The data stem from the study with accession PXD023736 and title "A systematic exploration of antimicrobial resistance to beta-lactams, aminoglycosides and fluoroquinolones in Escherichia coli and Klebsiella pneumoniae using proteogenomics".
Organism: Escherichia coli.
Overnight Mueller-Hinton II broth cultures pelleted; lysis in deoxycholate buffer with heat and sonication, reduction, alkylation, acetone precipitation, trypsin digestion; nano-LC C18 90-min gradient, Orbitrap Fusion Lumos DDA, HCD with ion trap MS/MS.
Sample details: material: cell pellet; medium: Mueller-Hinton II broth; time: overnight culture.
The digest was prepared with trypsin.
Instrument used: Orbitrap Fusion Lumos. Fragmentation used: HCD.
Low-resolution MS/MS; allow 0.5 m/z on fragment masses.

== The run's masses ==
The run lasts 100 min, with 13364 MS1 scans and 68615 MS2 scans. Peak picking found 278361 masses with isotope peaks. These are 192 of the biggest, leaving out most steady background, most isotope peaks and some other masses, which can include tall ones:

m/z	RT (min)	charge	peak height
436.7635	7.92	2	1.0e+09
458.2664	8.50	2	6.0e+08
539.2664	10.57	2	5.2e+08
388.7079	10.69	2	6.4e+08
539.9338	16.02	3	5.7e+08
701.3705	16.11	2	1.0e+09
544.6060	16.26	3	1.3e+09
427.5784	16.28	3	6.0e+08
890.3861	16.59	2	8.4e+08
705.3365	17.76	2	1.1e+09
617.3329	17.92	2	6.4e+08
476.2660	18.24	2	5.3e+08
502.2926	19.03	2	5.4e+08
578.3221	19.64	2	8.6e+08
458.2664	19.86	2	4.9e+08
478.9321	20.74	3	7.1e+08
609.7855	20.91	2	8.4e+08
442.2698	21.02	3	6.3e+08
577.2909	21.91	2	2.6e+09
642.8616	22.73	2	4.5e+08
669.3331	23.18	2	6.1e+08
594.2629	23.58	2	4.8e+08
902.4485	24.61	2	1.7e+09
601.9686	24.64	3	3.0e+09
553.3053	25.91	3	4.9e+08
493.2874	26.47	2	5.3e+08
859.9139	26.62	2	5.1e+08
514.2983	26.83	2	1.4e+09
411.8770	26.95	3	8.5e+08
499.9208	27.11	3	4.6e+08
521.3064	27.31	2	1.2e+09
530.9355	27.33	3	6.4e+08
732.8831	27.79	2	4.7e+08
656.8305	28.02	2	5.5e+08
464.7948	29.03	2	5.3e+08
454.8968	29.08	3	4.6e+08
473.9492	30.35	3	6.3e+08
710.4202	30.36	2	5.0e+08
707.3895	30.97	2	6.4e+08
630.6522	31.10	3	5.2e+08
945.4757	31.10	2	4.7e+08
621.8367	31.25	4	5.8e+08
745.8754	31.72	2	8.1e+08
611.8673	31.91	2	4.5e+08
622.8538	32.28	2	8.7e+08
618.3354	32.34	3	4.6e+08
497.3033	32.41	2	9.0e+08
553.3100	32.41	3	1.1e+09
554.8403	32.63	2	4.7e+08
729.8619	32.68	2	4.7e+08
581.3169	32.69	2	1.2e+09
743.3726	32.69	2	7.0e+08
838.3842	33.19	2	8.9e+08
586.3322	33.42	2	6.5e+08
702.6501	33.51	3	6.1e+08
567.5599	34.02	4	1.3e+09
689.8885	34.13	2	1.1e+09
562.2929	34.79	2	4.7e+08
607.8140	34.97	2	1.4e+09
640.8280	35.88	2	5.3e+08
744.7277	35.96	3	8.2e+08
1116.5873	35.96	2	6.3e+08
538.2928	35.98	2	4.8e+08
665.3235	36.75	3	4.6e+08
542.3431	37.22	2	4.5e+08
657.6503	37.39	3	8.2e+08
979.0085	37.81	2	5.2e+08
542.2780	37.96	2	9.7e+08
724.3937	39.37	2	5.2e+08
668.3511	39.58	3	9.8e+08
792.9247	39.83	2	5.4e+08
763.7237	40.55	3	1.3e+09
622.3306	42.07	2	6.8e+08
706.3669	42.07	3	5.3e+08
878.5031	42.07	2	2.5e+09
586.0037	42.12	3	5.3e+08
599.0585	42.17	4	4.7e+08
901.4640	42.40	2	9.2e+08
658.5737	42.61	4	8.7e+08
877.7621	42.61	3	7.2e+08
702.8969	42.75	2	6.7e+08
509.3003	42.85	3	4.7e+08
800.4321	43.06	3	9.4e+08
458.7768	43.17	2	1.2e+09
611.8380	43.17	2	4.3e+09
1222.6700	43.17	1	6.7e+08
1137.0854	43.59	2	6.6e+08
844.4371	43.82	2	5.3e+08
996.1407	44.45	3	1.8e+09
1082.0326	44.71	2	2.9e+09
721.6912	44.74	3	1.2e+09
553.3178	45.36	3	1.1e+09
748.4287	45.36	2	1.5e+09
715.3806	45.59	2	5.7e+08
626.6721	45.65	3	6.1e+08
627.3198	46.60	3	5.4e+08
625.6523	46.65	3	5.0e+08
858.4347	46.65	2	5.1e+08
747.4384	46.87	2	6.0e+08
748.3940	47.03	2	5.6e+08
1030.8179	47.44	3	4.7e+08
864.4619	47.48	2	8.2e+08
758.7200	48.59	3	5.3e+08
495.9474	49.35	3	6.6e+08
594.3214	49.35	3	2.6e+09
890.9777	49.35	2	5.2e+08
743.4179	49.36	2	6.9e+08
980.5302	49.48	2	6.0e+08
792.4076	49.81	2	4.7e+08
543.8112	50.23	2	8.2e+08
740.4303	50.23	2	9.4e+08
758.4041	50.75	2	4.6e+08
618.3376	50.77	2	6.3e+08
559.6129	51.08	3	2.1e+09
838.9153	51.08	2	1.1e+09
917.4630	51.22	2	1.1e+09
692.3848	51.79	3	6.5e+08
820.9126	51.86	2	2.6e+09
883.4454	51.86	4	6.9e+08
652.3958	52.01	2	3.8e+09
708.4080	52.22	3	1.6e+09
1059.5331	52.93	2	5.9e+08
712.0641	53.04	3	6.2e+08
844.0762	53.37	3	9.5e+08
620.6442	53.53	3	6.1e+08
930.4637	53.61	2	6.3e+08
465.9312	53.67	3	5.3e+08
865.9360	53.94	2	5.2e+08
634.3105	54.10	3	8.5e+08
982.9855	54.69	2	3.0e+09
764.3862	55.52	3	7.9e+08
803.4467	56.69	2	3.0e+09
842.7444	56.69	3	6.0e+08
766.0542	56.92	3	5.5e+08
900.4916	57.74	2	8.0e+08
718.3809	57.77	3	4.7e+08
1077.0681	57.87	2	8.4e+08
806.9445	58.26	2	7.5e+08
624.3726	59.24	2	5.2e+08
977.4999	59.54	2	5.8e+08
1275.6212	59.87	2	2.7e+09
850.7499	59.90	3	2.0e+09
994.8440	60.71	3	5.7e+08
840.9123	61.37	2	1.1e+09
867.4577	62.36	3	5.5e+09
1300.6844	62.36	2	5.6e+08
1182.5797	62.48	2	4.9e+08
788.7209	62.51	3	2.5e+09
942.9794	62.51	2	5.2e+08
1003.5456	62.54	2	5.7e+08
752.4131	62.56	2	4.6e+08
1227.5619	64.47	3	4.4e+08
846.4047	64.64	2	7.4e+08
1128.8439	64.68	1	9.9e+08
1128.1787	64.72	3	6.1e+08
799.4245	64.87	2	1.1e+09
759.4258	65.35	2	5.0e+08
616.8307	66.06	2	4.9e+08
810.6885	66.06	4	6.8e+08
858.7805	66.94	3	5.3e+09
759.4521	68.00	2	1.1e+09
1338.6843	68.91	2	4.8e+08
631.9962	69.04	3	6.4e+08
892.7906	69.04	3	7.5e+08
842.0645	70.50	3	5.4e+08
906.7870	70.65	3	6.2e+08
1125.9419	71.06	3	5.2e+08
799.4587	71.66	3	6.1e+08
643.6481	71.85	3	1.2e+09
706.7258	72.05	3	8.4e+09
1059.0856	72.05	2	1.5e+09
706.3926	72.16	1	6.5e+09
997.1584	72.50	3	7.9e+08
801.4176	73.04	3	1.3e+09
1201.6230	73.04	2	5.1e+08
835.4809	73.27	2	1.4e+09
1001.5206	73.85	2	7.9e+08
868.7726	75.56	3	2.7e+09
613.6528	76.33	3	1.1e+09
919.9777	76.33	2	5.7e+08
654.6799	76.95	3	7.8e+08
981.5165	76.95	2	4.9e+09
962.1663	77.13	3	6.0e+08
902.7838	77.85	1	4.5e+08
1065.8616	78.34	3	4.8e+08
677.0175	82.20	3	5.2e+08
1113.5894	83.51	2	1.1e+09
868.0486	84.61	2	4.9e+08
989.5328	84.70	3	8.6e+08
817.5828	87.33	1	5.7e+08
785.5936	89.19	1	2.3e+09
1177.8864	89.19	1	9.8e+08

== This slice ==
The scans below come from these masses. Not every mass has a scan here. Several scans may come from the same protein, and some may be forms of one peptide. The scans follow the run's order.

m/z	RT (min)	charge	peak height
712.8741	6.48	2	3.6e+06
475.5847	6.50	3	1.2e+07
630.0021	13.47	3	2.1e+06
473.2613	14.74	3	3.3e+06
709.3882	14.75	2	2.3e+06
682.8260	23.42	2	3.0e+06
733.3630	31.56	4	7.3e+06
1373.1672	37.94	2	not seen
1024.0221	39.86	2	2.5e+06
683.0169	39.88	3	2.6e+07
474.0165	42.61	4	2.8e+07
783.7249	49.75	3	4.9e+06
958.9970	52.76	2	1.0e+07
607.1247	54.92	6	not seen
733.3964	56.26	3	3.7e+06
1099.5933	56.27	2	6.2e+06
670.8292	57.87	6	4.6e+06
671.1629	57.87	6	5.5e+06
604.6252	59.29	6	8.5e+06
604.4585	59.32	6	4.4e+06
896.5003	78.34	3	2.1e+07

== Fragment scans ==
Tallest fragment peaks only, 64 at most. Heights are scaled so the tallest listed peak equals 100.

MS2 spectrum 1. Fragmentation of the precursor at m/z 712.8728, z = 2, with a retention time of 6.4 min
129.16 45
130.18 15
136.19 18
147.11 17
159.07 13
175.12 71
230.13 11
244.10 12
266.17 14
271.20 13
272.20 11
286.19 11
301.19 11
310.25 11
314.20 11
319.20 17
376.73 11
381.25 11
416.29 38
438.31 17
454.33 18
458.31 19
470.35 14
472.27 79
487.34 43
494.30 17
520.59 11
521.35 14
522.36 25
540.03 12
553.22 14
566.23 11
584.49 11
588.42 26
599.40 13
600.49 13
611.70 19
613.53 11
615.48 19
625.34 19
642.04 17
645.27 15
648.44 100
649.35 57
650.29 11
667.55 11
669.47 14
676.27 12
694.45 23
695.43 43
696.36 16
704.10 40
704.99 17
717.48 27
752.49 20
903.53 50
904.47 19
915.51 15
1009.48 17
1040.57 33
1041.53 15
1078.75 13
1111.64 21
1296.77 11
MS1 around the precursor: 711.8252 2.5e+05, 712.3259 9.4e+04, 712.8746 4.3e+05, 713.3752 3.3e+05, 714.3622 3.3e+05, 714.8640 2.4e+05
Peptide: KGQAHWEGDIKR
P(correct): 0.99
From: Peroxiredoxin OsmC (osmC, P0C0L2)
Matched peaks: y1 +R = 175.12, y3 +IK = 416.29, y5 +GD = 588.42, y6 +E = 717.48, y7 +W = 903.53, y8 +H = 1040.57, y9 +A = 1111.64, y11 +GQ = 1296.77, b3 +KGQ = 314.20, b5 +AH = 522.36, b9 = 1009.48, a5 = 494.30, a3 or y2-NH3 = 286.19, precursor-H2O++ = 704.10, immonium W = 159.07, y7 isotope = 904.47, y8 isotope = 1041.53

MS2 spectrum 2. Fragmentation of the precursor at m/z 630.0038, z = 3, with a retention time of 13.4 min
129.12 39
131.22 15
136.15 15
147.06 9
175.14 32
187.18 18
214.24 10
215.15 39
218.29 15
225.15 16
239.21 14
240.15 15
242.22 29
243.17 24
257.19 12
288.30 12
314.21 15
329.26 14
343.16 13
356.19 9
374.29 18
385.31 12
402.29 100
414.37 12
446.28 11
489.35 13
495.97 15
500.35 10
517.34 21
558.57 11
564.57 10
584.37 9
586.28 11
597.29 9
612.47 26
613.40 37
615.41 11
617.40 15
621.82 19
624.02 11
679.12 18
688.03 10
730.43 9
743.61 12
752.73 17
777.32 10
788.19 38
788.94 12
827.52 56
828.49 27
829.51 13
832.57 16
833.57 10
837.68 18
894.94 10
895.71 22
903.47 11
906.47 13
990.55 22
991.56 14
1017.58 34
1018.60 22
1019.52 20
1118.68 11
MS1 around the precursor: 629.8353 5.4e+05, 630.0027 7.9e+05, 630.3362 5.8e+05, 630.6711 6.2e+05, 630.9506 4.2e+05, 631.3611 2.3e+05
Peptide: VDVAEQQKYPLKDAQR
P(correct): 0.99
From: Quinone oxidoreductase 1 (qorA, P28304)
Matched peaks: y1 +R = 175.14, y3 +AQ = 374.29, y4 +D = 489.35, y5 +K = 617.40, y6 +L = 730.43, y7 +P = 827.52, y7++ = 414.37, y8 +Y = 990.55, y8++ = 495.97, y9 +K = 1118.68, y11++ +QQ = 688.03, y12++ +E = 752.73, y13++ +A = 788.19, y14++ +V = 837.68, y15++ +D = 894.94, b2 +VD = 215.15, b3 +V = 314.21, b4 +A = 385.31, a2 = 187.18, immonium Y = 136.15, y7 isotope = 828.49, y8 isotope = 991.56

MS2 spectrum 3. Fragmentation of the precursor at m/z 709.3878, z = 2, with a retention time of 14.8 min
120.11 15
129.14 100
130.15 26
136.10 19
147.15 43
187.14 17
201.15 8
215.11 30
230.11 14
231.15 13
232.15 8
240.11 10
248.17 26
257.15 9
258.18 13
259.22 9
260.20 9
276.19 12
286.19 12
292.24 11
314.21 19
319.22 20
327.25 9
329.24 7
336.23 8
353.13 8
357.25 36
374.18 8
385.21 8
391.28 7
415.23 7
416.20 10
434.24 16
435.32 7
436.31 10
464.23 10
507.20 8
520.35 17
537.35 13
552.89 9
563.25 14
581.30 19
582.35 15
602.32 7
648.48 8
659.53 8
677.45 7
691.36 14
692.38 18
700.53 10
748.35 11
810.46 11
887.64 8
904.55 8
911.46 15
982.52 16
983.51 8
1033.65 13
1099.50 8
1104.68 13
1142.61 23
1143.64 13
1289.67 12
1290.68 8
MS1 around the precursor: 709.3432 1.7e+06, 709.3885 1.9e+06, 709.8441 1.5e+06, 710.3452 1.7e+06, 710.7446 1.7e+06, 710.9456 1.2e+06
Relative to scan 2, the neutral mass is about 470.23 Da lighter. Shared peaks include that scan's b2, b3 and b4. Shifted by that mass: scan 2's y5 to 147.15 (y1 here), y6 to 260.20 (y2 here), y7 to 357.25 (y3 here), y8 to 520.35 (y4 here), y9 to 648.48 (y5 here).
Peptide: VDVAEQQKYPLK
P(correct): 0.99
From: Quinone oxidoreductase 1 (qorA, P28304)
Matched peaks: y1 +K = 147.15, y2 +L = 260.20, y3 +P = 357.25, y4 +Y = 520.35, y5 +K = 648.48, y7 +QQ = 904.55, y8 +E = 1033.65, y9 +A = 1104.68, y9++ = 552.89, y10++ +V = 602.32, b2 +VD = 215.11, b3 +V = 314.21, b4 +A = 385.21, y1-H2O = 129.14, a2 = 187.14, a3 = 286.19, precursor-H2O++ = 700.53, immonium Y = 136.10

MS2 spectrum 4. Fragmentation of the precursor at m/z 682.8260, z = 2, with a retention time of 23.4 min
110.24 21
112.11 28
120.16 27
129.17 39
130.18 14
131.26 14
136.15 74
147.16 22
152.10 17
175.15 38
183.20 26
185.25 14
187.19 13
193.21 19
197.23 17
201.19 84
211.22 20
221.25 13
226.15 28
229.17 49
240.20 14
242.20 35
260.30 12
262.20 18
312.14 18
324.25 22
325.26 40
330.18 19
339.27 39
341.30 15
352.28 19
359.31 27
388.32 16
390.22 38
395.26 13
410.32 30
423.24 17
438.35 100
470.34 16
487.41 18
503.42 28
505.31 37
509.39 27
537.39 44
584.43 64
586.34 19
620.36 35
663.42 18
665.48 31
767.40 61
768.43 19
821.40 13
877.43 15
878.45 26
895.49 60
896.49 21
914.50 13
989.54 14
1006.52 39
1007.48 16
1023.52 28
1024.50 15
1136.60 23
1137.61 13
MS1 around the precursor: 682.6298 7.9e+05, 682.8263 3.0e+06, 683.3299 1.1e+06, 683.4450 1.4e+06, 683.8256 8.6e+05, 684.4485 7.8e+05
Peptide: EVLQQFDDQSR
P(correct): 0.99
From: Na(+)/H(+) antiporter NhaB (nhaB, P0AFA8)
Matched peaks: y1 +R = 175.15, y2 +S = 262.20, y3 +Q = 390.22, y4 +D = 505.31, y5 +D = 620.36, y6 +F = 767.40, y7 +Q = 895.49, y8 +Q = 1023.52, y9 +L = 1136.60, b2 +EV = 229.17, b4 +LQ = 470.34, y7-H2O = 877.43, y7-NH3 = 878.45, b2-H2O = 211.22, b3-H2O = 324.25, a2 = 201.19, immonium F = 120.16, y6 isotope = 768.43, y7 isotope = 896.49, y8 isotope = 1024.50, y9 isotope = 1137.61

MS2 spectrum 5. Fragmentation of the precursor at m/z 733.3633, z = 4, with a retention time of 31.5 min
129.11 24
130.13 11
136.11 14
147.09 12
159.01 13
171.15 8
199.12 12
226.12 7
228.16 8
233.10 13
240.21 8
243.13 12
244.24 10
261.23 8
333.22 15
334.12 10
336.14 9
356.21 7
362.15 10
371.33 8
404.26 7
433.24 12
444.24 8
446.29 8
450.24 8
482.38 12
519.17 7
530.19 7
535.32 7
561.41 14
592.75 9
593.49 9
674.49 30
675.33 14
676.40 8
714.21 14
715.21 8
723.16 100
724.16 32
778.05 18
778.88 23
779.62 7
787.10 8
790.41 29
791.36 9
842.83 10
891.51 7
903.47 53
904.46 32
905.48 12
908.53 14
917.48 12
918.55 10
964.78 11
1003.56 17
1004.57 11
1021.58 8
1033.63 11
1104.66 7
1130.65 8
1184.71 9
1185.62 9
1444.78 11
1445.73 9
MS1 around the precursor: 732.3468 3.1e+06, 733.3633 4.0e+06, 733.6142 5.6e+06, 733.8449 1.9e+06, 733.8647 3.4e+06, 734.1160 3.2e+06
Peptide: GKGTVSTESGVLNQQPYGFNTRFEGEK
P(correct): 0.90
From: Peroxiredoxin OsmC (osmC, P0C0L2)
Matched peaks: y1 +K = 147.09, y3 +GE = 333.22, y10 = 1184.71, y10++ = 592.75, y11++ +Y = 674.49, y12 +P = 1444.78, y12++ = 723.16, y13++ +Q = 787.10, y16++ +LNQ = 964.78, b3 +GKG = 243.13, b6 +TVS = 530.19, b11 = 1003.56, y1-H2O = 129.11, y4-H2O = 444.24, y13-H2O++ = 778.05, b3-NH3 = 226.12, immonium Y = 136.11, b11 isotope = 1004.57, y10 isotope = 1185.62, y12 isotope = 1445.73

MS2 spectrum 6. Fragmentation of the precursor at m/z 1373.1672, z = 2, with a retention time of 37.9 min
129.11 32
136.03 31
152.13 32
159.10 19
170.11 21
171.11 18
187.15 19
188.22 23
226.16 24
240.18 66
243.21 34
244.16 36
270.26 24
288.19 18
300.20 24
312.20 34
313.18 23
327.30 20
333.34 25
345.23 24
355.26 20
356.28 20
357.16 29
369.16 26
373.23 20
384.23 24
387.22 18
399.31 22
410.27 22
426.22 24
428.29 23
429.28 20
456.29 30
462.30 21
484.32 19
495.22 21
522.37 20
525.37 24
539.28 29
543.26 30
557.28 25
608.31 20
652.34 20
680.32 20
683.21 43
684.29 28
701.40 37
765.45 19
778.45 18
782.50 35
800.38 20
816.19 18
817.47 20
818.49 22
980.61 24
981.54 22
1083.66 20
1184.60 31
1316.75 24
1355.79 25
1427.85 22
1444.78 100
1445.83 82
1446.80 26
Relative to scan 5, the neutral mass is about 185.10 Da lighter. Recurring here: that scan's y3, y10 and y12. Moved by the same mass: that scan's b6 to 345.23 (b4 here), b11 to 818.49 (b9 here).
Peptide: GTVSTESGVLNQQPYGFNTRFEGEK
P(correct): 0.90
From: Peroxiredoxin OsmC (osmC, P0C0L2)
Matched peaks: y3 +GEK = 333.34, y4 +E = 462.30, y6 +RF = 765.45, y8 +NT = 980.61, y10 +GF = 1184.60, y12 +PY = 1444.78, b2 +GT = 159.10, b4 +VS = 345.23, b9 = 818.49, y1-H2O = 129.11, b3-H2O = 240.18, b4-H2O = 327.30, b5-H2O = 428.29, b6-H2O = 557.28, b8-H2O = 701.40, b9-H2O = 800.38, immonium Y = 136.03, y12 isotope = 1445.83

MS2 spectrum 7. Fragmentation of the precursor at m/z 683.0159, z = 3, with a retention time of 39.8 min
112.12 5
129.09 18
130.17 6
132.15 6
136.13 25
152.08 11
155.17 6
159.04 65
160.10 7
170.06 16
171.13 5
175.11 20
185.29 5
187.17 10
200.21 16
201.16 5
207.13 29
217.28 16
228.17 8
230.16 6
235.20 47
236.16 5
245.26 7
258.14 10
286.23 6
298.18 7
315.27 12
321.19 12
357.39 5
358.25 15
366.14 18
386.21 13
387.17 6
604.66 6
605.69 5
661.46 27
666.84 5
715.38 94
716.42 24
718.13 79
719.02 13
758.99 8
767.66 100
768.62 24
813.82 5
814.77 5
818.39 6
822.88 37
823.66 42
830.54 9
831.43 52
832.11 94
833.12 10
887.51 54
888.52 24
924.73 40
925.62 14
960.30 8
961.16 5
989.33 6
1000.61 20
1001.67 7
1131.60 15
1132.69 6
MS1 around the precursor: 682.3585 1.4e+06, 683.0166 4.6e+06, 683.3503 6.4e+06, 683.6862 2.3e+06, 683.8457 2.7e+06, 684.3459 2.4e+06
Peptide: AGAWQVINYREENLVER
P(correct): 0.99
From: a variant or close relative of Quinone oxidoreductase 1 (qorA, P28304)
Matched peaks: y1 +R = 175.11, y9++ = 604.66, y10++ +N = 661.46, y11++ +I = 718.13, y12++ +V = 767.66, y13++ +Q = 831.43, y14++ +W = 924.73, y15++ +A = 960.30, b2 +AG = 129.09, b3 +A = 200.21, b4 +W = 386.21, b14++ = 822.88, y2-H2O = 286.23, a4 = 358.25, immonium Y = 136.13, immonium W = 159.04

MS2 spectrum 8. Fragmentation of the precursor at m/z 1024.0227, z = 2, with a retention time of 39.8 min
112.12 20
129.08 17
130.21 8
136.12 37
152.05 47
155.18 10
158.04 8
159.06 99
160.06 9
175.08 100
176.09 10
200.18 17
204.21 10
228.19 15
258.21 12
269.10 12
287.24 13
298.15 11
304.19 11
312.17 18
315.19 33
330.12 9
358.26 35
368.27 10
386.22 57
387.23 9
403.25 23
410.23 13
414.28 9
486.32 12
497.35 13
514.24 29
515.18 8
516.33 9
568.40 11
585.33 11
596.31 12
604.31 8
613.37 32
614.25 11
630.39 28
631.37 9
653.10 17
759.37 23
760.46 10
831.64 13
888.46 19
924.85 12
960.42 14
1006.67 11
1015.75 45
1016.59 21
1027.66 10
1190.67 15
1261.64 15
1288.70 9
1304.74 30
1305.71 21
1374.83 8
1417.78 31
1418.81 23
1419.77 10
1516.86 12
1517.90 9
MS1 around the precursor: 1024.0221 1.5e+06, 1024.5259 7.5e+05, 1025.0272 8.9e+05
Same neutral mass as scan 7, in a different charge state and at about the same time. Shared peaks include that scan's b2, b3, b4, y1, y9++ and y13++.
Peptide: AGAWQVINYREENLVER
P(correct): 0.99
From: a variant or close relative of Quinone oxidoreductase 1 (qorA, P28304)
Matched peaks: y1 +R = 175.08, y2 +E = 304.19, y3 +V = 403.25, y4 +L = 516.33, y5 +N = 630.39, y6 +E = 759.37, y7 +E = 888.46, y9++ +YR = 604.31, y13++ = 831.64, b2 +AG = 129.08, b3 +A = 200.18, b4 +W = 386.22, b5 +Q = 514.24, b6 +V = 613.37, b11 = 1288.70, b12 +E = 1417.78, y1-NH3 = 158.04, y2-NH3 = 287.24, b4-H2O = 368.27, b5-NH3 = 497.35, b6-NH3 = 596.31, a4 = 358.26, a5 = 486.32, a6 = 585.33, immonium Y = 136.12, immonium W = 159.06, b4 isotope = 387.23, b5 isotope = 515.18, b6 isotope = 614.25, y5 isotope = 631.37, y6 isotope = 760.46, b12 isotope = 1418.81

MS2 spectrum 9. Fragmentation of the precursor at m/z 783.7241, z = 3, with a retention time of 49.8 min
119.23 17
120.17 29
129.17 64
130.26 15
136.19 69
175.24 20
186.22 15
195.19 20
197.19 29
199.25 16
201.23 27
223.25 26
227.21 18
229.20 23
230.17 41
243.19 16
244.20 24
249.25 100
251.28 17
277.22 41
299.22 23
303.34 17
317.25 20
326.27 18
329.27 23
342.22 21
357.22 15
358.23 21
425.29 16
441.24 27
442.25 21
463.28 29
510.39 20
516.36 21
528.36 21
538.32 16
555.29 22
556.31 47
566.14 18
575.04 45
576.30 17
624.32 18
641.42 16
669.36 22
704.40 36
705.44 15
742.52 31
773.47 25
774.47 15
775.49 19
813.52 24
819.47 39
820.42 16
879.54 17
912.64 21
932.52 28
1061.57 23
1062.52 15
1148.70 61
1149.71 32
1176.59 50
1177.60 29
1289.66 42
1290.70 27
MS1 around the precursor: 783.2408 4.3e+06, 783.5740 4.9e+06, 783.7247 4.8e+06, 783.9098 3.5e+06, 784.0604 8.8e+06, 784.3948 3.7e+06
Peptide: TQSLFAN(+0.98)AFGYPATHTIQAPGR
P(correct): 0.70
Alternatives: TQSLFANAFGYPATHTIQAPGR as its M+1 isotope [0.05]
From: Galactokinase (galK, P0A6T4), if the peptide is right
Matched peaks for the leading candidate: y1 +R = 175.24, y3 +PG = 329.27, y5 +QA = 528.36, y6 +I = 641.42, y7 +T = 742.52, y8 +H = 879.54, y11 +PAT = 1148.70, y11++ = 575.04, b2 +TQ = 230.17, b3 +S = 317.25, y5-H2O = 510.39, y6-NH3 = 624.32, b3-H2O = 299.22, immonium F = 120.17, immonium Y = 136.19, y11 isotope = 1149.71

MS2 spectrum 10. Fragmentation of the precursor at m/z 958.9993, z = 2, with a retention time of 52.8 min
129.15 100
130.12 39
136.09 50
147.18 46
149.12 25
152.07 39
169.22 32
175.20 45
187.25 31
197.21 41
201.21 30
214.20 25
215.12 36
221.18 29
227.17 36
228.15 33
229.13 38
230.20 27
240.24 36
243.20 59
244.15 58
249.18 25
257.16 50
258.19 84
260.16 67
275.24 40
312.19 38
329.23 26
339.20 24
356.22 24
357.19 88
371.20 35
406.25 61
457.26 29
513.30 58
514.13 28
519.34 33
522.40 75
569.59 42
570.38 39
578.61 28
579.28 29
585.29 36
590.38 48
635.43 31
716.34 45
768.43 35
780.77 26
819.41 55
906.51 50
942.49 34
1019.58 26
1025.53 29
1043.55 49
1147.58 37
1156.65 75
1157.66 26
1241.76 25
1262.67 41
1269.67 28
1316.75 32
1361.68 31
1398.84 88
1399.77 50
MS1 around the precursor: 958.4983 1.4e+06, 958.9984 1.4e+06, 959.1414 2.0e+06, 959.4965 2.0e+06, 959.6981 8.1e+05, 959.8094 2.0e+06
Peptide: IERGEMPETLLEIMQK
P(correct): 0.99
From: Universal stress protein D (uspD, P0AAB8)
Matched peaks: y1 +K = 147.18, y2 +Q = 275.24, y3 +M = 406.25, y4 +I = 519.34, b2 +IE = 243.20, b5 +RGE = 585.29, b6 +M = 716.34, b8 +PE = 942.49, b9 +T = 1043.55, b10 +L = 1156.65, b11 +L = 1269.67, b11++ = 635.43, b12 +E = 1398.84, y1-H2O = 129.15, y2-H2O = 257.16, b9-H2O = 1025.53, a2 = 215.12, a3 = 371.20, a11 = 1241.76, b10 isotope = 1157.66, b12 isotope = 1399.77

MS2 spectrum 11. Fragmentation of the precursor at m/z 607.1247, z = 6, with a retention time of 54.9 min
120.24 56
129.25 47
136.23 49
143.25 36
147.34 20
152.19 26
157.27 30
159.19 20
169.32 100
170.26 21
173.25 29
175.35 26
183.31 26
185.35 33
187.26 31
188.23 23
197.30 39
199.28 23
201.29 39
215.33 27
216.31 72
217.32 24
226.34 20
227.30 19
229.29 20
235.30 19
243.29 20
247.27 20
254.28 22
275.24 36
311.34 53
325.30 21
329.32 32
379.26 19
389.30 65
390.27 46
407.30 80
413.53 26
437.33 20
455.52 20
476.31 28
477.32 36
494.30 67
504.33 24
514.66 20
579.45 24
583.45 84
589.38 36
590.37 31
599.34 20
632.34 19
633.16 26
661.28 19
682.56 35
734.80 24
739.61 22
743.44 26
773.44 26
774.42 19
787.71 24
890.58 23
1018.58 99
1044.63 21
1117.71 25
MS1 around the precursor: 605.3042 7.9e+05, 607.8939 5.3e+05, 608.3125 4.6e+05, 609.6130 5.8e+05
Peptide: GEM(+15.99)PETLLEIMQKEQC(+57.02)DLLVC(+57.02)GHHHSFINR
P(correct): 0.75
Alternatives: GEMPETLLEIM(+15.99)QKEQC(+57.02)DLLVC(+57.02)GHHHSFINR [0.15]
From: Universal stress protein D (uspD, P0AAB8)
Matched peaks for the leading candidate: y1 +R = 175.35, y4++ +FIN = 275.24, y6 +HS = 773.44, y11++ = 682.56, b2 +GE = 187.26, b6 = 661.28, a2 = 159.19, a6 or y10++ = 633.16, immonium F = 120.24

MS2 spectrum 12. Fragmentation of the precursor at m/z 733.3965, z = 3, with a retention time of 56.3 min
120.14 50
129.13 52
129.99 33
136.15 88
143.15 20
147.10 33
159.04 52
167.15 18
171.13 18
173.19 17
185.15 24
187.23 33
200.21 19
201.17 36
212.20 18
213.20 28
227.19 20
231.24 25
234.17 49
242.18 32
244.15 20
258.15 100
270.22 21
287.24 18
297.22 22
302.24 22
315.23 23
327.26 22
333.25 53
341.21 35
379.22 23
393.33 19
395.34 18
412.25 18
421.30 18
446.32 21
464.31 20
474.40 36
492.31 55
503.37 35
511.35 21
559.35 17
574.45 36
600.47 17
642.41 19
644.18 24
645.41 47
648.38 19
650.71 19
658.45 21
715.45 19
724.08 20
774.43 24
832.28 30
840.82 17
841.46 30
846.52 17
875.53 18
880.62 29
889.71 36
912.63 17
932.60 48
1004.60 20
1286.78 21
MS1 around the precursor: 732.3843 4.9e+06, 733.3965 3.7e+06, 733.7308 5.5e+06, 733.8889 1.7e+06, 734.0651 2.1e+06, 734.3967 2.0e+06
Peptide: SGLYPPPSLPSGLGTEAAGIVSK
P(correct): 0.99
From: Quinone oxidoreductase 1 (qorA, P28304)
Matched peaks: y1 +K = 147.10, y2 +S = 234.17, y3 +V = 333.25, y3++ = 167.15, y4 +I = 446.32, y5 +G = 503.37, y6 +A = 574.45, y7 +A = 645.41, y8 +E = 774.43, y9 +T = 875.53, y10 +G = 932.60, y14 = 1286.78, y14++ = 644.18, y19++ = 889.71, b3 +SGL = 258.15, b4 +Y = 421.30, b9 = 912.63, y1-H2O = 129.13, y3-H2O = 315.23, y19-H2O++ = 880.62, immonium Y = 136.15

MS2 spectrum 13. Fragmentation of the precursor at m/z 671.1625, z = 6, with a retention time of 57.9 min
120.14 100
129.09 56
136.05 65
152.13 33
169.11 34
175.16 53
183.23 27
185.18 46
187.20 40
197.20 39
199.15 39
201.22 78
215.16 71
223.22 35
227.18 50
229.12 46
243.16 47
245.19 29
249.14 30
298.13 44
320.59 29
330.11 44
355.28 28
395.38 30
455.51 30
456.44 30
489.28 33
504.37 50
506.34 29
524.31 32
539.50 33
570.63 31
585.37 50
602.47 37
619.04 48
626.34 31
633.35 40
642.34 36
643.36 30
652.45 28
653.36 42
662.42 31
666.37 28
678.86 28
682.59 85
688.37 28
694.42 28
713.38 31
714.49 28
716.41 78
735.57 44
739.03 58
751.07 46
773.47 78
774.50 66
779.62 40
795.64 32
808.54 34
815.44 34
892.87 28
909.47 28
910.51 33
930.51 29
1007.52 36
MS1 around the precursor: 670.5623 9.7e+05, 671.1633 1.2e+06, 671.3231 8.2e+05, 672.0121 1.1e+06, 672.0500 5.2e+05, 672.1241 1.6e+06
Peptide: IERGEMPETLLEIMQKEQC(+57.02)DLLVC(+57.02)GHHHSFINR as its M+2 isotope
P(correct): 0.75
Alternatives: IERGEMPETLLEIMQKEQC(+57.02)DLLVC(+57.02)GHHHSFIN(+0.98)R as its M+1 isotope [0.10]
From: Universal stress protein D (uspD, P0AAB8)
Matched peaks for the leading candidate: y1 +R = 175.16, y6 = 773.47, y7 +H = 910.51, y18+++ = 751.07, b2 +IE = 243.16, b4 +RG = 456.44, b5 +E = 585.37, b6 +M = 716.41, a2 = 215.16, a6 = 688.37, immonium F = 120.14

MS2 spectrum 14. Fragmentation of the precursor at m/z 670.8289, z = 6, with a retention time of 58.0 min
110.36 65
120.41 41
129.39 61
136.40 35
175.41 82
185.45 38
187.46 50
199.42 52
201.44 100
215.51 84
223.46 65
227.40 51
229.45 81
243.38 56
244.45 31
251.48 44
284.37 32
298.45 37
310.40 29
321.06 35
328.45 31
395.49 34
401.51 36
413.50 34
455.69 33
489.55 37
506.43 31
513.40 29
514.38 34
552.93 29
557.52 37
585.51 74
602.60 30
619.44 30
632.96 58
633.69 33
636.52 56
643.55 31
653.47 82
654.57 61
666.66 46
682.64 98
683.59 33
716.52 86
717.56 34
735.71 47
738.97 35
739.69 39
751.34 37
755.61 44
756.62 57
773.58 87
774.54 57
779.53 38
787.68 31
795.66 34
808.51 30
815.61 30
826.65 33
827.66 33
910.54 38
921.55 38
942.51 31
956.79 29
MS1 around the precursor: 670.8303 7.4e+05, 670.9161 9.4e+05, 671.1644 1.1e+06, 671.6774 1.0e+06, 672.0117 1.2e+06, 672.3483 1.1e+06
Compared with scan 10, this peptide measures about 2102.95 Da heavier. Shared peaks include that scan's b2, b5, b6 and b8.
Peptide: IERGEMPETLLEIMQKEQC(+57.02)DLLVC(+57.02)GHHHSFINR
P(correct): 0.99
From: Universal stress protein D (uspD, P0AAB8)
Matched peaks: y1 +R = 175.41, y5 = 636.52, y6 +H = 773.58, y7 +H = 910.54, y9++ +GH = 552.93, b2 +IE = 243.38, b5 +RGE = 585.51, b6 +M = 716.52, b8 +PE = 942.51, y5-NH3 = 619.44, b9-H2O++ = 513.40, immonium H = 110.36, b6 isotope = 717.56, y6 isotope = 774.54

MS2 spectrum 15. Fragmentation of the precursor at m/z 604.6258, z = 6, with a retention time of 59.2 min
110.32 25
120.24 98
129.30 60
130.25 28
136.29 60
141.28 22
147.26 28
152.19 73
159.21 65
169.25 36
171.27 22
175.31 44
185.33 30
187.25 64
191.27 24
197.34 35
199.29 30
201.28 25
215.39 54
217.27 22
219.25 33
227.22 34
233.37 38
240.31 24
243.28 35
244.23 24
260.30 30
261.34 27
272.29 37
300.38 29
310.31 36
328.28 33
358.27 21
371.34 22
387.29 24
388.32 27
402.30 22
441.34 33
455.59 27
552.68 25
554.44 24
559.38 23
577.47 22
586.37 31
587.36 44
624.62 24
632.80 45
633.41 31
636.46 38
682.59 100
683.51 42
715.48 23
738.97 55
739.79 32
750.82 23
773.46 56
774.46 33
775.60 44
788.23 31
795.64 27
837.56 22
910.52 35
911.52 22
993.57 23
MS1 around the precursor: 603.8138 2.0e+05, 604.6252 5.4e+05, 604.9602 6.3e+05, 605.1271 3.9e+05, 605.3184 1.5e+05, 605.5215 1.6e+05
Peptide: GEMPETLLEIMQKEQC(+57.02)DLLVC(+57.02)GHHHSFINR as its M+1 isotope
P(correct): 0.90
From: Universal stress protein D (uspD, P0AAB8)
Matched peaks: y1 +R = 175.31, y3 +IN = 402.30, y5 +SF = 636.46, y6 +H = 773.46, y7 +H = 910.52, y11++ = 682.59, y12++ +L = 738.97, y13++ +L = 795.64, y24+++ = 993.57, b2 +GE = 187.25, a2 = 159.21, a4 or y6++ = 387.29, y18+++ or b13++ = 750.82, immonium F = 120.24, y6 isotope = 774.46, y7 isotope = 911.52

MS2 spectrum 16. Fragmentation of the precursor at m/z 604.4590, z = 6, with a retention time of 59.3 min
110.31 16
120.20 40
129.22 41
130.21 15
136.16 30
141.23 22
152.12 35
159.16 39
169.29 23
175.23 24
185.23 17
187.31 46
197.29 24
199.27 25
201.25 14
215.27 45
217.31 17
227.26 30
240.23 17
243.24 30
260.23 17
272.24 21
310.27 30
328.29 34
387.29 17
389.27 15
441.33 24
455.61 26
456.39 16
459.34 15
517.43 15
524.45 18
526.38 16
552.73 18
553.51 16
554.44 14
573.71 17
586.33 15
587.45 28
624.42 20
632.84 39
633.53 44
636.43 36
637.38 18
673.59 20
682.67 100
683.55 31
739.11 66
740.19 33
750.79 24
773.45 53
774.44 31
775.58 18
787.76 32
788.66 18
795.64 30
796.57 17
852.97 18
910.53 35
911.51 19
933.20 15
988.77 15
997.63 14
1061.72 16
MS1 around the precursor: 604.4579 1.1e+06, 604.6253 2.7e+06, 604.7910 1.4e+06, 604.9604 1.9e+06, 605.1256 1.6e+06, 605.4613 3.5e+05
Compared with scan 14, the neutral mass is about 398.22 Da lighter. Recurring here: scan 14's y1, y5, y6 and y7. Shifted by that mass: that scan's b5 to 187.31 (b2 here).
Peptide: GEMPETLLEIMQKEQC(+57.02)DLLVC(+57.02)GHHHSFINR
P(correct): 0.99
From: Universal stress protein D (uspD, P0AAB8)
Matched peaks: y1 +R = 175.23, y5 = 636.43, y6 +H = 773.45, y7 +H = 910.53, y8++ +H = 524.45, y10++ +C(+57.02)G = 632.84, y11++ +V = 682.67, y12++ +L = 739.11, y13++ +L = 795.64, y14++ +D = 852.97, y15++ +C(+57.02) = 933.20, y17++ +EQ = 1061.72, b2 +GE = 187.31, y2-NH3 = 272.24, a2 = 159.16, y6++ or a4 = 387.29, b13++ or y18+++ = 750.79, immonium H = 110.31, immonium F = 120.20, y5 isotope = 637.38, y6 isotope = 774.44, y7 isotope = 911.51

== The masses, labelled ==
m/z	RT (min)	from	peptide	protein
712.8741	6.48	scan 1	KGQAHWEGDIKR	osmC
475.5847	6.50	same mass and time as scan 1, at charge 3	KGQAHWEGDIKR	osmC
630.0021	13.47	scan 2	VDVAEQQKYPLKDAQR	qorA
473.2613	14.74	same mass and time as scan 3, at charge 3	VDVAEQQKYPLK	qorA
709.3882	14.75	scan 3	VDVAEQQKYPLK	qorA
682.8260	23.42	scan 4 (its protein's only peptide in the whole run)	EVLQQFDDQSR	nhaB (rests on one peptide)
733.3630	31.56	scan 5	GKGTVSTESGVLNQQPYGFNTRFEGEK	osmC
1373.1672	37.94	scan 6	GTVSTESGVLNQQPYGFNTRFEGEK	osmC
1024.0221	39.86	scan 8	AGAWQVINYREENLVER	a variant or close relative of qorA
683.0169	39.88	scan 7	AGAWQVINYREENLVER	a variant or close relative of qorA
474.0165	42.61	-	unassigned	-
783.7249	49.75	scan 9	TQSLFAN(+0.98)AFGYPATHTIQAPGR (uncertain)	galK, if the peptide is right
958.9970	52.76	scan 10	IERGEMPETLLEIMQK	uspD
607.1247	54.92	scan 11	GEM(+15.99)PETLLEIMQKEQC(+57.02)DLLVC(+57.02)GHHHSFINR (site uncertain)	uspD
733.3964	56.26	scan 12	SGLYPPPSLPSGLGTEAAGIVSK	qorA
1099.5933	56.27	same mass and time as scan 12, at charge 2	SGLYPPPSLPSGLGTEAAGIVSK	qorA
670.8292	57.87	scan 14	IERGEMPETLLEIMQKEQC(+57.02)DLLVC(+57.02)GHHHSFINR	uspD
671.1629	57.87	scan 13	IERGEMPETLLEIMQKEQC(+57.02)DLLVC(+57.02)GHHHSFINR as its M+2 isotope (uncertain)	uspD
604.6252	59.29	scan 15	GEMPETLLEIMQKEQC(+57.02)DLLVC(+57.02)GHHHSFINR as its M+1 isotope	uspD
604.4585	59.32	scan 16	GEMPETLLEIMQKEQC(+57.02)DLLVC(+57.02)GHHHSFINR	uspD
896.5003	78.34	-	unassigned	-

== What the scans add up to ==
- Scans 1, 5 and 6: 3 peptides of Peroxiredoxin OsmC (osmC, P0C0L2). These scans cover residues 6-44 of its 143 residues.
- Scans 2, 3, 7, 8 and 12: 4 peptides of Quinone oxidoreductase 1 (qorA, P28304) or of its close relatives.
- Scans 10, 11, 13, 14, 15 and 16: 3 peptides of Universal stress protein D (uspD, P0AAB8). These scans cover residues 86-118 of its 142 residues.